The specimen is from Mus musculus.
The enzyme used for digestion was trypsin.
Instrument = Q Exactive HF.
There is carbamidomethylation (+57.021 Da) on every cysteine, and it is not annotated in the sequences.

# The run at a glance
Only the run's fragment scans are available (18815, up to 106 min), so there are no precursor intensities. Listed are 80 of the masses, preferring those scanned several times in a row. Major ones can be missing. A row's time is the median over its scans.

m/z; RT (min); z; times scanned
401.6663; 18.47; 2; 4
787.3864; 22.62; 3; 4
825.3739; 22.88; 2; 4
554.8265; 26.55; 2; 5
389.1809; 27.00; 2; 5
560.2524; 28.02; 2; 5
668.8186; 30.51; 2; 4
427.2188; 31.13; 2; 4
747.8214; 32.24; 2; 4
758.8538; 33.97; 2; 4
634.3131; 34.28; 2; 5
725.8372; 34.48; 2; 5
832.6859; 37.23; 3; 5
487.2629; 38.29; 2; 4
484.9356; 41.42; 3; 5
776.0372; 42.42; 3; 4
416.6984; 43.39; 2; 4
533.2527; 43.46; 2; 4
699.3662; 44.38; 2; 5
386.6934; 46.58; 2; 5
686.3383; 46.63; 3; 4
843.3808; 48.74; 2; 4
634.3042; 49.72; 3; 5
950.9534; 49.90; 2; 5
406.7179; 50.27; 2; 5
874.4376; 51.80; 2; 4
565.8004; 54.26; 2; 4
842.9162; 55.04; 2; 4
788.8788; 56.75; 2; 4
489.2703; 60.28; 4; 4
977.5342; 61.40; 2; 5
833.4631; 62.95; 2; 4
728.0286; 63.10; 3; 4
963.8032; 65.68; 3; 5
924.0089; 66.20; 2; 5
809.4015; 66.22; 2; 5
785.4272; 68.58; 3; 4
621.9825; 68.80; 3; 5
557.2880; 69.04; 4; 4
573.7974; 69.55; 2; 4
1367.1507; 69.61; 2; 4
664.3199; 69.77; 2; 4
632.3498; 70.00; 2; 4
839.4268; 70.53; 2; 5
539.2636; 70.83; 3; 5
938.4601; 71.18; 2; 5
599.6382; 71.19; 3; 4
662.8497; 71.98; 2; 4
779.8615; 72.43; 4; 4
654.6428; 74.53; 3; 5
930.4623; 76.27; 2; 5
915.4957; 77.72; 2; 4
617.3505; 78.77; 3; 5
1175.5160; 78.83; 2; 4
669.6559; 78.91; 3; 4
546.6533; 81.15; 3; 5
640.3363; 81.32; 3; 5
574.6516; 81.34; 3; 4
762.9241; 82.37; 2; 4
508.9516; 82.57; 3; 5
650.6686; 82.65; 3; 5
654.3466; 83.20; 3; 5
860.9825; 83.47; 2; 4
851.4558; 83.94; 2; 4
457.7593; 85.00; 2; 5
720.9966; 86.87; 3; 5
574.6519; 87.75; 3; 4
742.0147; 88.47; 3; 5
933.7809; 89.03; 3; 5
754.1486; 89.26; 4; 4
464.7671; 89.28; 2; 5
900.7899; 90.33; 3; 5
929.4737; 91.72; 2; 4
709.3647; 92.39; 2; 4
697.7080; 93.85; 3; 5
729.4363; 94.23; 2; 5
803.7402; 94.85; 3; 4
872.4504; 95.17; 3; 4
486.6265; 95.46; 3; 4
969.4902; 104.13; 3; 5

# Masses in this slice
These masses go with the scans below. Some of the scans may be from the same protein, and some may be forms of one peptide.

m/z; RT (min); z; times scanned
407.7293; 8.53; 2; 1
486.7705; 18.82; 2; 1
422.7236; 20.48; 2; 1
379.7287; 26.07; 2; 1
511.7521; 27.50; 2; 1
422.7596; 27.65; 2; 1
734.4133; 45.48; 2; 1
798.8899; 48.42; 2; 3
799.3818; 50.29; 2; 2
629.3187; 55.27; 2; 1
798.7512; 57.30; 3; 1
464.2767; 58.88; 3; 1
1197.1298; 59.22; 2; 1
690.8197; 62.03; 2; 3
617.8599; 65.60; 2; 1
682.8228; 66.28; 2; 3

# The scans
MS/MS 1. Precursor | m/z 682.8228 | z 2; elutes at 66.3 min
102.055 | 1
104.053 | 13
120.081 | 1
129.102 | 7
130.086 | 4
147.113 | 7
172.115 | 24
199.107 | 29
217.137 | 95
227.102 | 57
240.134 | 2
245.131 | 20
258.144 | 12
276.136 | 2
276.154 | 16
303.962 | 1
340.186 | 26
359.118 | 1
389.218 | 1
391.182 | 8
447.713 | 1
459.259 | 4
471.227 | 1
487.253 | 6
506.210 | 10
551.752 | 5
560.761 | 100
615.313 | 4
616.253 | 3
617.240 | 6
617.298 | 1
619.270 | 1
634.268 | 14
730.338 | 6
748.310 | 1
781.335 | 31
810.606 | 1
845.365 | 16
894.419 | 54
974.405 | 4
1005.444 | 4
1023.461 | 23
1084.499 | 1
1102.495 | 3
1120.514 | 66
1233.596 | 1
Assigned peaks: y1 +K at 147.113; y2 +E at 276.154; y3 +D at 391.182; y4 +D at 506.210; y5 +Q at 634.268; y6 +F at 781.335; y7 +L at 894.419; y7^2+ at 447.713; y8 +E at 1023.461; y9 +P at 1120.514; y9^2+ at 560.761; y10 +L at 1233.596; y10^2+ at 617.298; b2 +ML at 245.131; b4 +PE at 471.227; y1-H2O at 129.102; y1-NH3 at 130.086; y2-H2O at 258.144; y5-H2O at 616.253; y5-NH3 at 617.240; y8-H2O at 1005.444; y9-H2O at 1102.495; y9-H2O^2+ at 551.752; a2 at 217.137; int PE-CO at 199.107; int PE at 227.102; int FQ at 276.136; int LPE at 340.186; int QDD at 359.118; int LFQ at 389.218; int PELF at 487.253; int PELFQ at 615.313; int PELFQD at 730.338; E immonium at 102.055; M immonium at 104.053; F immonium at 120.081
Putative peptide: MLPELFQDDEK
Match confidence: 99%
Source protein: Unconventional myosin-Va (Myo5a, Q99104)

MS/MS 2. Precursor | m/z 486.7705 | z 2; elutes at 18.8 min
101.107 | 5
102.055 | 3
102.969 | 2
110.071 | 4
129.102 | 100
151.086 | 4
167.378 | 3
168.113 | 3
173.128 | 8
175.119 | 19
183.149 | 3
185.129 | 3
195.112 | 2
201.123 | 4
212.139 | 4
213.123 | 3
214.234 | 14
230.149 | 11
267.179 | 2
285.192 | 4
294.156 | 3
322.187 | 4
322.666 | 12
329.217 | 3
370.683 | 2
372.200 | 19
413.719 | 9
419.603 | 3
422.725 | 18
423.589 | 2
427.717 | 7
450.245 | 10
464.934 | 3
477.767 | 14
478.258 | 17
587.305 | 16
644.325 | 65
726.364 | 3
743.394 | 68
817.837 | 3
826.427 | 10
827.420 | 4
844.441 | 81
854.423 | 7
Assigned peaks: y1 +R at 175.119; y2 +F at 322.187; y3 +Q at 450.245; y4 +H at 587.305; y4^2+ at 294.156; y5 +G at 644.325; y5^2+ at 322.666; y6 +V at 743.394; y6^2+ at 372.200; y7 +T at 844.441; y7^2+ at 422.725; b2 +KT at 230.149; b3 +V at 329.217; y6-NH3 at 726.364; y7-H2O at 826.427; y7-NH3 at 827.420; y7-H2O^2+ at 413.719; b2-H2O at 212.139; b2-NH3 at 213.123; a1 at 101.107; prec-H2O^2+ at 477.767; prec-NH3^2+ at 478.258; int TV-CO at 173.128; int TV at 201.123; H immonium at 110.071
Putative peptide: KTVGHQFR
Match confidence: 99%
Source protein: Unconventional myosin-Va (Myo5a, Q99104)

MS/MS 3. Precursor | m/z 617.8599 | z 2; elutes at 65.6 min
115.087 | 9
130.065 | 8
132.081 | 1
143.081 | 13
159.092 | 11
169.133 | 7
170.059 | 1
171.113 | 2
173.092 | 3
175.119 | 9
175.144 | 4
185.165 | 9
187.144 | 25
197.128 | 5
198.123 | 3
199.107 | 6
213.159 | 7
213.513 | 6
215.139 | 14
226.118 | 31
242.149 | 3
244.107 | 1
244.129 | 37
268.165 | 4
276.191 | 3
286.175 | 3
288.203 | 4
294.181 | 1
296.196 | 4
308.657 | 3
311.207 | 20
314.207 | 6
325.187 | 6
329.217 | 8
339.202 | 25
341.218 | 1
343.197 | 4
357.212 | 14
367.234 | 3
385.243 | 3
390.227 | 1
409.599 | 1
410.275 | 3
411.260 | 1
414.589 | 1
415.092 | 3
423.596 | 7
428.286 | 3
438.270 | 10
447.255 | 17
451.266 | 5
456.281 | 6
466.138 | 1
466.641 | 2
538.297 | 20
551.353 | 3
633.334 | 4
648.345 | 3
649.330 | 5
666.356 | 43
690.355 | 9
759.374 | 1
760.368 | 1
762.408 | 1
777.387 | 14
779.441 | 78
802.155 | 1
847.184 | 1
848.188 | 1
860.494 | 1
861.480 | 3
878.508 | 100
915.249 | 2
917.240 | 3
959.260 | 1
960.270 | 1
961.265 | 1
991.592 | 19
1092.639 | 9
Assigned peaks: y1 +R at 175.119; y2 +L at 288.203; y3 +Y at 451.266; y4 +S at 538.297; y5 +Q at 666.356; y6 +I at 779.441; y6^2+ at 390.227; y7 +V at 878.508; y8 +I at 991.592; y9 +T at 1092.639; b2 +AA at 143.081; b3 +T at 244.129; b4 +I at 357.212; b5 +V at 456.281; y5-H2O at 648.345; y5-NH3 at 649.330; y6-NH3 at 762.408; y7-H2O at 860.494; y7-NH3 at 861.480; b3-H2O at 226.118; b4-H2O at 339.202; b5-H2O at 438.270; b6-H2O at 551.353; a2 at 115.087; a4 at 329.217; a5 at 428.286; int AT at 173.092; int IV-CO at 185.165; int TI-CO at 187.144; int TI-H2O at 197.128; int IV at 213.159; int TI at 215.139; int IQ at 242.149; int ATI-H2O at 268.165; int ATI at 286.175; int TIV-H2O at 296.196; int TIV at 314.207; int VIQ at 341.218; int ATIV at 385.243
Putative peptide: AATIVIQSYLR
Match confidence: 99%
Source protein: Unconventional myosin-Va (Myo5a, Q99104)

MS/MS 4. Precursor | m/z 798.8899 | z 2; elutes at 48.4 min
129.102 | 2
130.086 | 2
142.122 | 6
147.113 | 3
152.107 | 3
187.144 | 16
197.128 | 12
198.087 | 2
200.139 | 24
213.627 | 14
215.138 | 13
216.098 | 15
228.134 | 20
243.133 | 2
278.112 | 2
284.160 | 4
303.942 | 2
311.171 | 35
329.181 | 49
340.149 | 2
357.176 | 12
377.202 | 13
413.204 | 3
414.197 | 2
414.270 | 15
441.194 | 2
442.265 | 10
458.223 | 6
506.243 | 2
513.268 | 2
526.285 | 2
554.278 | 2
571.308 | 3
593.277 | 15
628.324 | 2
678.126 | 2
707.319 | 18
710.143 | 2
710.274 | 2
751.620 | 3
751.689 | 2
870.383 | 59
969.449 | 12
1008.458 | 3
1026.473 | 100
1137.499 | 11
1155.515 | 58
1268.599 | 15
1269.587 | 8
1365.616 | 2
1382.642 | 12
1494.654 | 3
Assigned peaks: y1 +K at 147.113; y3 +TE at 377.202; y4 +E at 506.243; y5 +S at 593.277; y6 +N at 707.319; y7 +Y at 870.383; y8 +V at 969.449; y9 +G at 1026.473; y10 +E at 1155.515; y11 +L at 1268.599; y12 +N at 1382.642; b2 +LT at 215.138; b3 +N at 329.181; b4 +L at 442.265; b5 +E at 571.308; b6 +G at 628.324; y1-H2O at 129.102; y1-NH3 at 130.086; y9-H2O at 1008.458; y10-H2O at 1137.499; y12-NH3 at 1365.616; b2-H2O at 197.128; b3-H2O at 311.171; b5-NH3 at 554.278; a2 at 187.144; a4 at 414.270; int TN-H2O at 198.087; int NL-CO at 200.139; int TN at 216.098; int NL at 228.134; int LE at 243.133; int YN at 278.112; int NLE at 357.176; int NLEG at 414.197; int TNLE at 458.223
Putative peptide: LTNLEGVYNSETEK
Match confidence: 99%
Source protein: Unconventional myosin-Va (Myo5a, Q99104)

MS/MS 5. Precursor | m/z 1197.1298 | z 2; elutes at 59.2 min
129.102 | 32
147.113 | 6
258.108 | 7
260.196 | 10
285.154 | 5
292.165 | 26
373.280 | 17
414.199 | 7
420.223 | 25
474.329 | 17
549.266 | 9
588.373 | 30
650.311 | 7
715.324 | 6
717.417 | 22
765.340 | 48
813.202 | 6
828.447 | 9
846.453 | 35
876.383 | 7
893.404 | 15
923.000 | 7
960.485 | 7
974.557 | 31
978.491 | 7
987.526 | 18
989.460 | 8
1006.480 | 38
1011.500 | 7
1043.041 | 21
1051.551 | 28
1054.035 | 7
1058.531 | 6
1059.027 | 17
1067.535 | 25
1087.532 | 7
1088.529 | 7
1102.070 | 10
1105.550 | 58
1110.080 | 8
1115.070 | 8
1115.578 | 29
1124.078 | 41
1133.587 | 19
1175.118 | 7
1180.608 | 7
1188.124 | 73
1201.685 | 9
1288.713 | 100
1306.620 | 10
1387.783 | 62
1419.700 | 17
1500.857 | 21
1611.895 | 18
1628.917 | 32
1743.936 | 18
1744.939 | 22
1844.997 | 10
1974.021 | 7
Assigned peaks: y1 +K at 147.113; y2 +L at 260.196; y3 +L at 373.280; y4 +T at 474.329; y5 +N at 588.373; y6 +E at 717.417; y7 +E at 846.453; y8 +K at 974.557; y10 +NL at 1201.685; y11 +S at 1288.713; y12 +V at 1387.783; y13 +L at 1500.857; y14 +Q at 1628.917; y15 +D at 1743.936; y16 +T at 1844.997; y16^2+ at 923.000; y17 +E at 1974.021; y17^2+ at 987.526; y18^2+ +Q at 1051.551; b2 +YK at 292.165; b3 +Q at 420.223; b4 +E at 549.266; b5 +T at 650.311; b6 +D at 765.340; b7 +Q at 893.404; b8 +L at 1006.480; b9 +V at 1105.550; b11 +SN at 1306.620; b12 +L at 1419.700; b16^2+ at 960.485; b18^2+ +TL at 1067.535; b19^2+ +L at 1124.078; y1-H2O at 129.102; y7-H2O at 828.447; y14-NH3 at 1611.895; y18-NH3^2+ at 1043.041; b7-NH3 at 876.383; b8-NH3 at 989.460; b9-H2O at 1087.532; b9-NH3 at 1088.529; b18-H2O^2+ at 1058.531; b18-NH3^2+ at 1059.027; b19-H2O^2+ at 1115.070; a8 at 978.491; prec-H2O^2+ at 1188.124; int QE at 258.108; y15 isotope at 1744.939
Putative peptide: YKQETDQLVSNLKEENTLLK
Match confidence: 99%
Source protein: Unconventional myosin-Va (Myo5a, Q99104)

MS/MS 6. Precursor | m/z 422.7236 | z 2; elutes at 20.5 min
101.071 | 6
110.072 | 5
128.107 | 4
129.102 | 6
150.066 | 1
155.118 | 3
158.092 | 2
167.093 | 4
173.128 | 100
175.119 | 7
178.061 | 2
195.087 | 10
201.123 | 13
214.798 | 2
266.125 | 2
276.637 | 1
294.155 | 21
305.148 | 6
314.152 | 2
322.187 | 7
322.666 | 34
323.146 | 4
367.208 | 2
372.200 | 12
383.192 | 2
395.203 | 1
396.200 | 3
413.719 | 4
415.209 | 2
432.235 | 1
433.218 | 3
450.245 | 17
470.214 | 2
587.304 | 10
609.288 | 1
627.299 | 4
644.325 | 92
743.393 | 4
Against scan 2, this peptide measures about 128.09 Da lighter. Shared peaks include that scan's y2, y3, y4, y4^2+, y5, y5^2+, y6 and y6^2+. Shifted by that mass: that scan's b3 to 201.123 (b2 here).
Assigned peaks: y1 +R at 175.119; y2 +F at 322.187; y3 +Q at 450.245; y4 +H at 587.304; y4^2+ at 294.155; y5 +G at 644.325; y5^2+ at 322.666; y6 +V at 743.393; y6^2+ at 372.200; b2 +TV at 201.123; b4 +GH at 395.203; y1-NH3 at 158.092; y3-H2O at 432.235; y3-NH3 at 433.218; y5-NH3 at 627.299; y5-NH3^2+ at 314.152; a2 at 173.128; a4 at 367.208; prec-H2O^2+ at 413.719; int GH-CO at 167.093; int GH at 195.087; int HQ at 266.125; int GHQ at 323.146; int GHQF at 470.214; Q immonium at 101.071; H immonium at 110.072
Putative peptide: TVGHQFR
Match confidence: 99%
Source protein: Unconventional myosin-Va (Myo5a, Q99104)

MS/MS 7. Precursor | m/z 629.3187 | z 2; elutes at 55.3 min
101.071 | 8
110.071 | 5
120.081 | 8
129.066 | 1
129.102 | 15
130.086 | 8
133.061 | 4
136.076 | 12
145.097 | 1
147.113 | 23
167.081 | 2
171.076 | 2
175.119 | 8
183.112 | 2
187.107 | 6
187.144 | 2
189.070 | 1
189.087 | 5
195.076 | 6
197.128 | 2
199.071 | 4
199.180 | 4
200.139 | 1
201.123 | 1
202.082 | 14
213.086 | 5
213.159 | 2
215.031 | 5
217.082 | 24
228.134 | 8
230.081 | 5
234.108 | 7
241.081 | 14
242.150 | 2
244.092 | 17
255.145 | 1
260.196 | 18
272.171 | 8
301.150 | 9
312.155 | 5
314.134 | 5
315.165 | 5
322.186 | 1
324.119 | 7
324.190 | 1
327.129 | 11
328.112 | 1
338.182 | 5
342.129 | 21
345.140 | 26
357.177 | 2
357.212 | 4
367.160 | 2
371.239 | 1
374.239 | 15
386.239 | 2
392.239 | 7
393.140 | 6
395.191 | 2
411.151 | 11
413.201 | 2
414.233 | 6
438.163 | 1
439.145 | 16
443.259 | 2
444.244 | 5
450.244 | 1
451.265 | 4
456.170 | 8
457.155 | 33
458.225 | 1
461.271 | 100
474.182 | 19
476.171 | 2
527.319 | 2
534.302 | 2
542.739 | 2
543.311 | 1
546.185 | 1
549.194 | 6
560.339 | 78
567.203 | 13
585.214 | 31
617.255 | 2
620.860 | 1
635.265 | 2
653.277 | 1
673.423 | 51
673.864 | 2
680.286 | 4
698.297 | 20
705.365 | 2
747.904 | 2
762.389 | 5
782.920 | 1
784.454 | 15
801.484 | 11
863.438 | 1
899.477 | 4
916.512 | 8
Assigned peaks: y1 +K at 147.113; y2 +L at 260.196; y3 +N at 374.239; y4 +S at 461.271; y5 +V at 560.339; y6 +L at 673.423; y7 +Q at 801.484; y8 +D at 916.512; b2 +(pyro)-QE at 241.081; b3 +T at 342.129; b4 +D at 457.155; b5 +Q at 585.214; b6 +L at 698.297; y1-H2O at 129.102; y1-NH3 at 130.086; y3-NH3 at 357.212; y4-H2O at 443.259; y4-NH3 at 444.244; y5-NH3 at 543.311; y7-NH3 at 784.454; y7-H2O^2+ at 392.239; y8-NH3 at 899.477; y8-NH3^2+ at 450.244; b3-H2O at 324.119; b4-H2O at 439.145; b5-H2O at 567.203; b6-H2O at 680.286; a2 at 213.086; a3 at 314.134; int VS at 187.107; int TD-CO at 189.087; int TD-H2O at 199.071; int NL-CO at 200.139; int SN at 202.082; int LV at 213.159; int TD at 217.082; int NL at 228.134; int QL at 242.150; int DQ at 244.092; int VSN at 301.150; int SNL at 315.165; int TDQ-H2O at 327.129; int TDQ at 345.140; int DQL at 357.177; int LVSN at 414.233; int TDQL at 458.225; int ETDQ at 474.182; Q immonium at 101.071
Putative peptide: (pyro)-QETDQLVSNLK
Match confidence: 99%
Source protein: Unconventional myosin-Va (Myo5a, Q99104)

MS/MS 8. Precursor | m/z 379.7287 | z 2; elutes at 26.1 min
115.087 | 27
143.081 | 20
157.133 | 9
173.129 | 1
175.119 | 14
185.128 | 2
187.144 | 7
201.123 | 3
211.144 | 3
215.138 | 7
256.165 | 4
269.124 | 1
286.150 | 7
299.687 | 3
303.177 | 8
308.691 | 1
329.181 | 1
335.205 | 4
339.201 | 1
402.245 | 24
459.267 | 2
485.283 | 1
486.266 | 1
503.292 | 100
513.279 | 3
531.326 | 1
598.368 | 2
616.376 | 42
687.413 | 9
Assigned peaks: y1 +R at 175.119; y2 +Q at 303.177; y3 +V at 402.245; y4 +T at 503.292; y5 +I at 616.376; y5^2+ at 308.691; y6 +A at 687.413; b2 +AA at 143.081; b3 +I at 256.165; y2-NH3 at 286.150; y4-H2O at 485.283; y4-NH3 at 486.266; y5-H2O at 598.368; y5-H2O^2+ at 299.687; y6-H2O^2+ at 335.205; b4-H2O at 339.201; a2 at 115.087; int AI-CO at 157.133; int TV-CO at 173.129; int AI at 185.128; int IT-CO at 187.144; int TV at 201.123; int IT at 215.138; int TVQ at 329.181
Putative peptide: AAITVQR
Match confidence: 99%
Source protein: Unconventional myosin-Va (Myo5a, Q99104) (or a close relative)

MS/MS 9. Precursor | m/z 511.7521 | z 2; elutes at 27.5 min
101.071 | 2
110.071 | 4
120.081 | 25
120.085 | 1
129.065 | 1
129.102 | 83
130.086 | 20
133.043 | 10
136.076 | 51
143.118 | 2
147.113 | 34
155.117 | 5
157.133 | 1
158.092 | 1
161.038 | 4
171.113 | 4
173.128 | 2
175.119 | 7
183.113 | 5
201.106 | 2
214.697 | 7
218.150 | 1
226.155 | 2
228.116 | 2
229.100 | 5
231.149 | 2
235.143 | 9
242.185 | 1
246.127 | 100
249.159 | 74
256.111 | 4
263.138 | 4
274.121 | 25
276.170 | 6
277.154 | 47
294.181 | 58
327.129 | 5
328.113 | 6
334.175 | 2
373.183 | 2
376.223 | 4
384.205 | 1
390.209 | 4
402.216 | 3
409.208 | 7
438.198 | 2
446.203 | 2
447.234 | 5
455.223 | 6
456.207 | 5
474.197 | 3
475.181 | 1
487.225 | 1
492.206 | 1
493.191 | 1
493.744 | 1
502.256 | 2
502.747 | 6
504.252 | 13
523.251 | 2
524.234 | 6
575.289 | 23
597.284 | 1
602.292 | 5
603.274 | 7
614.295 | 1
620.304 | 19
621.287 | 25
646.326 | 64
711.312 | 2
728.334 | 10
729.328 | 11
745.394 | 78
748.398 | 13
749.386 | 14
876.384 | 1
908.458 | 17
Assigned peaks: y1 +K at 147.113; y2 +F at 294.181; y3 +D at 409.208; y4 +N(deam) at 524.234; y5 +P at 621.287; y6 +K at 749.386; b2 +CI at 274.121; b3 +K at 402.216; b5 +PN(deam) at 614.295; b6 +D at 729.328; b7 +F at 876.384; y1-H2O at 129.102; y1-NH3 at 130.086; y2-H2O at 276.170; y2-NH3 at 277.154; y5-H2O at 603.274; b2-H2O at 256.111; b3-H2O at 384.205; b6-H2O at 711.312; a1 at 133.043; a2 at 246.127; prec-H2O^2+ at 502.747; int KP at 226.155; int IK at 242.185; int PN(deam)D at 328.113; int KPN(deam)D at 456.207; int PN(deam)DF at 475.181; F immonium at 120.081
Putative peptide: CIKPN(deam)DFK
Match confidence: 98%
Source protein: Unconventional myosin-Va (Myo5a, Q99104)

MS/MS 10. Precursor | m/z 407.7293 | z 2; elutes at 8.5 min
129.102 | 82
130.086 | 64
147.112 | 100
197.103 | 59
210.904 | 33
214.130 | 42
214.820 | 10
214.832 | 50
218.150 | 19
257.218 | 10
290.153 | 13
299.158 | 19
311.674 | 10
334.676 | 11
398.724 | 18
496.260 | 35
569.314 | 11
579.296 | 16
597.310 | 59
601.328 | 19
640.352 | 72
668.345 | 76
Assigned peaks: y1 +K at 147.112; y2 +A at 218.150; y6 at 601.328; b2 +GR at 214.130; b5 +PGQ at 496.260; b6 +T at 597.310; b6^2+ at 299.158; b7 +A at 668.345; b7^2+ at 334.676; y1-H2O at 129.102; y1-NH3 at 130.086; b2-NH3 at 197.103; b6-H2O at 579.296; b6-H2O^2+ at 290.153; a6 at 569.314; a7 at 640.352; prec-H2O^2+ at 398.724
Putative peptide: GRPGQTAK
Match confidence: 98%
Source protein: Unconventional myosin-Va (Myo5a, Q99104)

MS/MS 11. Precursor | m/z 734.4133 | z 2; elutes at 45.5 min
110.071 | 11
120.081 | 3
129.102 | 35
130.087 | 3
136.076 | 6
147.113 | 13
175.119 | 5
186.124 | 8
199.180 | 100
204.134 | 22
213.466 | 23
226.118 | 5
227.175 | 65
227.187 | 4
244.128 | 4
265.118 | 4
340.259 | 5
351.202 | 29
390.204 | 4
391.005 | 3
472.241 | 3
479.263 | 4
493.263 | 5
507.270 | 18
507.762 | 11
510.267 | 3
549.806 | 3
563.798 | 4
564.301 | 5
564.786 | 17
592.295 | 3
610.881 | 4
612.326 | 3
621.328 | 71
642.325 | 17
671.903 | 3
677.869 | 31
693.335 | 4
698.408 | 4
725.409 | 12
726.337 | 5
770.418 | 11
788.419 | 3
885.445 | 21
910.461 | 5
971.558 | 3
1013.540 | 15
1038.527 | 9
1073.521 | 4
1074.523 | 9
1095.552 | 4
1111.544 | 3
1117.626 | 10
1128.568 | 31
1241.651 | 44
Assigned peaks: y1 +K at 147.113; y2 +G at 204.134; y3 +F at 351.202; y4 +Q at 479.263; y5 +Y at 642.325; y6 +K at 770.418; y7 +D at 885.445; y8 +K at 1013.540; y8^2+ at 507.270; y9 +D at 1128.568; y9^2+ at 564.786; y10 +L at 1241.651; y10^2+ at 621.328; y11^2+ +I at 677.869; b2 +LI at 227.175; b3 +L at 340.259; b6 +DKD at 698.408; b9 +KYQ at 1117.626; y1-H2O at 129.102; y1-NH3 at 130.087; y2-H2O at 186.124; y9-NH3 at 1111.544; y10-H2O^2+ at 612.326; b8-H2O at 971.558; a2 at 199.180; prec-H2O^2+ at 725.409; int DK at 244.128; int LDKD at 472.241; F immonium at 120.081; Y immonium at 136.076
Putative peptide: LILDKDKYQFGK
Match confidence: 99%
Source protein: Unconventional myosin-Va (Myo5a, Q99104)

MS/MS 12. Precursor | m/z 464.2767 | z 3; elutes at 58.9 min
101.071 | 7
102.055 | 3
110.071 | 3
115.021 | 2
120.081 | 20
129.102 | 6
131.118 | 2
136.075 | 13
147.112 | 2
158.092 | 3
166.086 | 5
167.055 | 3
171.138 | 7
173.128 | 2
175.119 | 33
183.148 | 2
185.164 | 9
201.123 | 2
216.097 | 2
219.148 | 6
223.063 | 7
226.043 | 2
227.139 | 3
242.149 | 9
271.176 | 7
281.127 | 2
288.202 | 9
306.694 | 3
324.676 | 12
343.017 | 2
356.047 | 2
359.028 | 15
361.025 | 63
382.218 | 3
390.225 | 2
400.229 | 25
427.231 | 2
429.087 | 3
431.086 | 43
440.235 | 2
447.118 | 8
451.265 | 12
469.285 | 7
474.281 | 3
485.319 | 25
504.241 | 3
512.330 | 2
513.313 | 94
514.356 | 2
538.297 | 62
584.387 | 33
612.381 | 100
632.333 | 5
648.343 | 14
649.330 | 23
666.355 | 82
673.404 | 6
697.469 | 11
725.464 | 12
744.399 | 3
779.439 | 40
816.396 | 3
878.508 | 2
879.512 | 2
Against scan 3, the neutral mass is about 156.10 Da heavier. Shared peaks include scan 3's y1, y2, y3, y4, y5, y6, y6^2+ and y7. Shifted by that mass: scan 3's b3 to 400.229 (b4 here), b4 to 513.313 (b5 here), b5 to 612.381 (b6 here).
Assigned peaks: y1 +R at 175.119; y2 +L at 288.202; y3 +Y at 451.265; y4 +S at 538.297; y5 +Q at 666.355; y6 +I at 779.439; y6^2+ at 390.225; y7 +V at 878.508; b4 at 400.229; b5 +I at 513.313; b6 +V at 612.381; b6^2+ at 306.694; b7 +I at 725.464; y1-NH3 at 158.092; y2-NH3 at 271.176; y5-H2O at 648.343; y5-NH3 at 649.330; y5-H2O^2+ at 324.676; b4-H2O at 382.218; a5 at 485.319; a6 at 584.387; a7 at 697.469; int QS at 216.097; int IQ at 242.149; Q immonium at 101.071; Y immonium at 136.075; y7 isotope at 879.512
Putative peptide: RAATIVIQSYLR
Match confidence: 99%
Source protein: Unconventional myosin-Va (Myo5a, Q99104)

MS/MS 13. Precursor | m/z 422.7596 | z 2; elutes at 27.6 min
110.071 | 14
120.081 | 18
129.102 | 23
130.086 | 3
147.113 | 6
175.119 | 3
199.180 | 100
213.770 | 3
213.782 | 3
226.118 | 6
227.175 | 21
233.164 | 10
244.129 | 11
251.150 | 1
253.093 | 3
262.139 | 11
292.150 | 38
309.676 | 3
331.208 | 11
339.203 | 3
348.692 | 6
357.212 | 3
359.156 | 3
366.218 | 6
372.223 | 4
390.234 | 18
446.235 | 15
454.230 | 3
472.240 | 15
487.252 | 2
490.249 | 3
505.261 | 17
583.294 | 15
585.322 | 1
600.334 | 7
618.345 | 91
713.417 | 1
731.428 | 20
Compared with scan 11, the neutral mass is about 623.31 Da lighter. Recurring here: scan 11's b2 and y1. Shifted by that mass, divided by the ion's charge: scan 11's y7 to 262.139 (y2 here), y8 to 390.234 (y3 here), y9 to 505.261 (y4 here), y10 to 618.345 (y5 here), y10^2+ to 309.676 (y5^2+ here).
Assigned peaks: y1 +K at 147.113; y2 +D at 262.139; y3 +K at 390.234; y4 +D at 505.261; y5 +L at 618.345; y5^2+ at 309.676; y6 +I at 731.428; y6^2+ at 366.218; b2 +LI at 227.175; y1-H2O at 129.102; y1-NH3 at 130.086; y2-H2O at 244.129; y3-H2O at 372.223; y4-H2O at 487.252; y5-H2O at 600.334; y6-H2O at 713.417; y6-H2O^2+ at 357.212; a2 at 199.180; int DKD at 359.156; int LDKD at 472.240
Putative peptide: LILDKDK
Match confidence: 99%
Source protein: Unconventional myosin-Va (Myo5a, Q99104)

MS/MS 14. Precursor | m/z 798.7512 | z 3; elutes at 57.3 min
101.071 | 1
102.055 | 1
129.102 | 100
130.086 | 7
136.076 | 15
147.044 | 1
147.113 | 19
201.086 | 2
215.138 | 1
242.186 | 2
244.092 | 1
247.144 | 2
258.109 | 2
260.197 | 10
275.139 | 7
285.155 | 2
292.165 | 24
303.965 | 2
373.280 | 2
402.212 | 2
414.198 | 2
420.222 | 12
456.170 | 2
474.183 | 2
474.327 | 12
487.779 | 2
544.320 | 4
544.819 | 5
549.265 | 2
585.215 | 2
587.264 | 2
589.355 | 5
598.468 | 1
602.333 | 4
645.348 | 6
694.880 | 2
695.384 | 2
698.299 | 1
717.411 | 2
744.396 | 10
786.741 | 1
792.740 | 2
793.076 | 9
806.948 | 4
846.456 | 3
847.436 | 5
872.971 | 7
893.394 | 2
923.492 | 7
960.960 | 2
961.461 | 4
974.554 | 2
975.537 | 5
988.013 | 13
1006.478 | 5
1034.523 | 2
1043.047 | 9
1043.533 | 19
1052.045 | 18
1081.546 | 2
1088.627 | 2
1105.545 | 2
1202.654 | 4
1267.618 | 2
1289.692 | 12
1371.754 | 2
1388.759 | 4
Against scan 5, this peptide measures about 0.99 Da heavier. Shared peaks include that scan's b9, y1, y2, y3, y4, y6, y7 and y8. Shifted by that mass, divided by the ion's charge: scan 5's b16^2+ to 960.960, y10 to 1202.654, y11 to 1289.692, y12 to 1388.759, y16^2+ to 923.492.
Assigned peaks: y1 +K at 147.113; y2 +L at 260.197; y3 +L at 373.280; y4 +T at 474.327; y6 +EN at 717.411; y7 +E at 846.456; y8 +K at 974.554; y8^2+ at 487.779; y9^2+ +L at 544.320; y10 +N(deam) at 1202.654; y11 +S at 1289.692; y11^2+ at 645.348; y12 +V at 1388.759; y12^2+ at 694.880; y15^2+ +DQL at 872.971; y16^2+ +T at 923.492; y17^2+ +E at 988.013; y18^2+ +Q at 1052.045; y19^3+ +K at 744.396; b2 +YK at 292.165; b3 +Q at 420.222; b4 +E at 549.265; b4^2+ at 275.139; b7 +TDQ at 893.394; b8 +L at 1006.478; b9 +V at 1105.545; b16^2+ at 960.960; y1-H2O at 129.102; y1-NH3 at 130.086; y2-H2O at 242.186; y14-NH3^2+ at 806.948; y18-NH3^2+ at 1043.533; b3-H2O at 402.212; prec-H2O^3+ at 792.740; prec-NH3^3+ at 793.076; int TL at 215.138; int DQ at 244.092; int QE at 258.109; int QETD at 474.183; Q immonium at 101.071; E immonium at 102.055; Y immonium at 136.076; y9^2+ isotope at 544.819; y12^2+ isotope at 695.384; b16^2+ isotope at 961.461
Putative peptide: YKQETDQLVSN(deam)LKEENTLLK
Match confidence: 60%
Lower-ranked matches: YKQETDQLVSNLKEEN(deam)TLLK - 35%
These differ only in where the modification sits.
Source protein: Unconventional myosin-Va (Myo5a, Q99104)

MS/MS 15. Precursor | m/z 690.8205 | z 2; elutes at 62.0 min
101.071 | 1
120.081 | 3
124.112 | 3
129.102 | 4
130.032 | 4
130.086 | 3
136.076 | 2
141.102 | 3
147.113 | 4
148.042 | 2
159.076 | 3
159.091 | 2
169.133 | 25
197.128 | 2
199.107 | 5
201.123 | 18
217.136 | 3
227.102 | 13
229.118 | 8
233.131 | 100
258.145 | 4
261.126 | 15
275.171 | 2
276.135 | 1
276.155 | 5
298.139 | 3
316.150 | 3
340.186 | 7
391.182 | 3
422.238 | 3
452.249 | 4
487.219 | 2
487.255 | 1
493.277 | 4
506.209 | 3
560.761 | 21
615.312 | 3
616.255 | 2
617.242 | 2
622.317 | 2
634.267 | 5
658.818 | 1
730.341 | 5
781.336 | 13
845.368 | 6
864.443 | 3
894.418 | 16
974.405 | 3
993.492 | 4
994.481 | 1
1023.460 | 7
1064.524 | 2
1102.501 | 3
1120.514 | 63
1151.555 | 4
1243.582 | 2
Compared with scan 1, this peptide measures about 16.00 Da heavier. The peaks in common include scan 1's y3, y4, y5, y6, y7, y8, y9 and y9^2+. Moved by the same mass: that scan's b2 to 261.126, b4 to 487.219.
Assigned peaks: y1 +K at 147.113; y2 +E at 276.155; y3 +D at 391.182; y4 +D at 506.209; y5 +Q at 634.267; y6 +F at 781.336; y7 +L at 894.418; y8 +E at 1023.460; y9 +P at 1120.514; y9^2+ at 560.761; b2 +M(ox)L at 261.126; b4 +PE at 487.219; y1-H2O at 129.102; y1-NH3 at 130.086; y2-H2O at 258.145; y5-H2O at 616.255; y5-NH3 at 617.242; y9-H2O at 1102.501; b2-CH4SO at 197.128; a2 at 233.131; prec-CH4SO^2+ at 658.818; int PE-CO at 199.107; int PE at 227.102; int FQ at 276.135; int LPE at 340.186; int PELF at 487.255; int PELFQ at 615.312; int PELFQD at 730.341; Q immonium at 101.071; F immonium at 120.081
Putative peptide: M(ox)LPELFQDDEK
Match confidence: 99%
Source protein: Unconventional myosin-Va (Myo5a, Q99104)

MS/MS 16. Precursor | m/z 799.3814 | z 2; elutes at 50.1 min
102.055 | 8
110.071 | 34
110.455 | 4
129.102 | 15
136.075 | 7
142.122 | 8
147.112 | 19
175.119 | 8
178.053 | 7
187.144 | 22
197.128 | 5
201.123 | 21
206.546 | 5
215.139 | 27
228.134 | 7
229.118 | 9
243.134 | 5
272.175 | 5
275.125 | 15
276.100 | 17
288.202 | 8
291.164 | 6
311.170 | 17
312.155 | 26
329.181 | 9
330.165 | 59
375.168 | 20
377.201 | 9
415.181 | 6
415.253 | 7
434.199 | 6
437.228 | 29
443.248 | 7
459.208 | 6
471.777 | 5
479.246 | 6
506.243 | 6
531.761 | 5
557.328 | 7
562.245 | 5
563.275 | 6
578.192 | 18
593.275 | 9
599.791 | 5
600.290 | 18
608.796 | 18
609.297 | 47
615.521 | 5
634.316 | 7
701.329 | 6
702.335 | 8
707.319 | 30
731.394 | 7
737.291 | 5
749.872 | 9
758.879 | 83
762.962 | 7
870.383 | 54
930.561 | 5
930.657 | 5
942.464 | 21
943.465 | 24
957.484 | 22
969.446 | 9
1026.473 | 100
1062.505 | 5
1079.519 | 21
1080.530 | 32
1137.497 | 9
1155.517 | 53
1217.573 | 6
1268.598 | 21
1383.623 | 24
Against scan 4, the neutral mass is about 0.98 Da heavier. The peaks in common include that scan's y4, y5, y6, y7, y8, y9, y10 and y11. Moved by the same mass: that scan's b3 to 330.165, b4 to 443.248, y12 to 1383.623.
Assigned peaks: y1 +K at 147.112; y3 +TE at 377.201; y4 +E at 506.243; y5 +S at 593.275; y6 +N at 707.319; y7 +Y at 870.383; y8 +V at 969.446; y9 +G at 1026.473; y10 +E at 1155.517; y11 +L at 1268.598; y12 +N(deam) at 1383.623; b2 +LT at 215.139; b3 +N(deam) at 330.165; b4 +L at 443.248; y1-H2O at 129.102; y10-H2O at 1137.497; b2-H2O at 197.128; b3-H2O at 312.155; a2 at 187.144; a4 at 415.253; int N(deam)L-CO at 201.123; int N(deam)L at 229.118; int LE at 243.134; int N(deam)LEG at 415.181; int GVYN at 434.199; int TN(deam)LE at 459.208; E immonium at 102.055; Y immonium at 136.075
Putative peptide: LTN(deam)LEGVYNSETEK
Match confidence: 99%
Source protein: Unconventional myosin-Va (Myo5a, Q99104)

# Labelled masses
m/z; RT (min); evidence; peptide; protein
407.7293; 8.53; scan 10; GRPGQTAK; Myo5a
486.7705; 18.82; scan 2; KTVGHQFR; Myo5a
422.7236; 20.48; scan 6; TVGHQFR; Myo5a
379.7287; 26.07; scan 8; AAITVQR; Myo5a (or a close relative)
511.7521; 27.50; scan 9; CIKPN(deam)DFK; Myo5a
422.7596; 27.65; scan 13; LILDKDK; Myo5a
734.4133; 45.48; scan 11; LILDKDKYQFGK; Myo5a
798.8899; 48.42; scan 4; LTNLEGVYNSETEK; Myo5a
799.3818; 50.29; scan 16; LTN(deam)LEGVYNSETEK; Myo5a
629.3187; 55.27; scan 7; (pyro)-QETDQLVSNLK; Myo5a
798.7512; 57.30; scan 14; YKQETDQLVSN(deam)LKEENTLLK (site uncertain); Myo5a
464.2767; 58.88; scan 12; RAATIVIQSYLR; Myo5a
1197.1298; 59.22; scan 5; YKQETDQLVSNLKEENTLLK; Myo5a
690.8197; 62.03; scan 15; M(ox)LPELFQDDEK; Myo5a
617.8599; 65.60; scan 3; AATIVIQSYLR; Myo5a
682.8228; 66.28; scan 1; MLPELFQDDEK; Myo5a

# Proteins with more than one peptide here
- Scans 1, 2, 3, 4, 5, 6, 7, 8, 9, 10, 11, 12, 13, 14, 15 and 16: 13 peptides of Unconventional myosin-Va (Myo5a, Q99104). These scans cover residues 587-597, 622-629, 633-640, 660-667, 734-745, 792-798, 838-849, 950-963 and 1016-1035 of its 1853 residues. 1 of the peptides could also come from a close relative.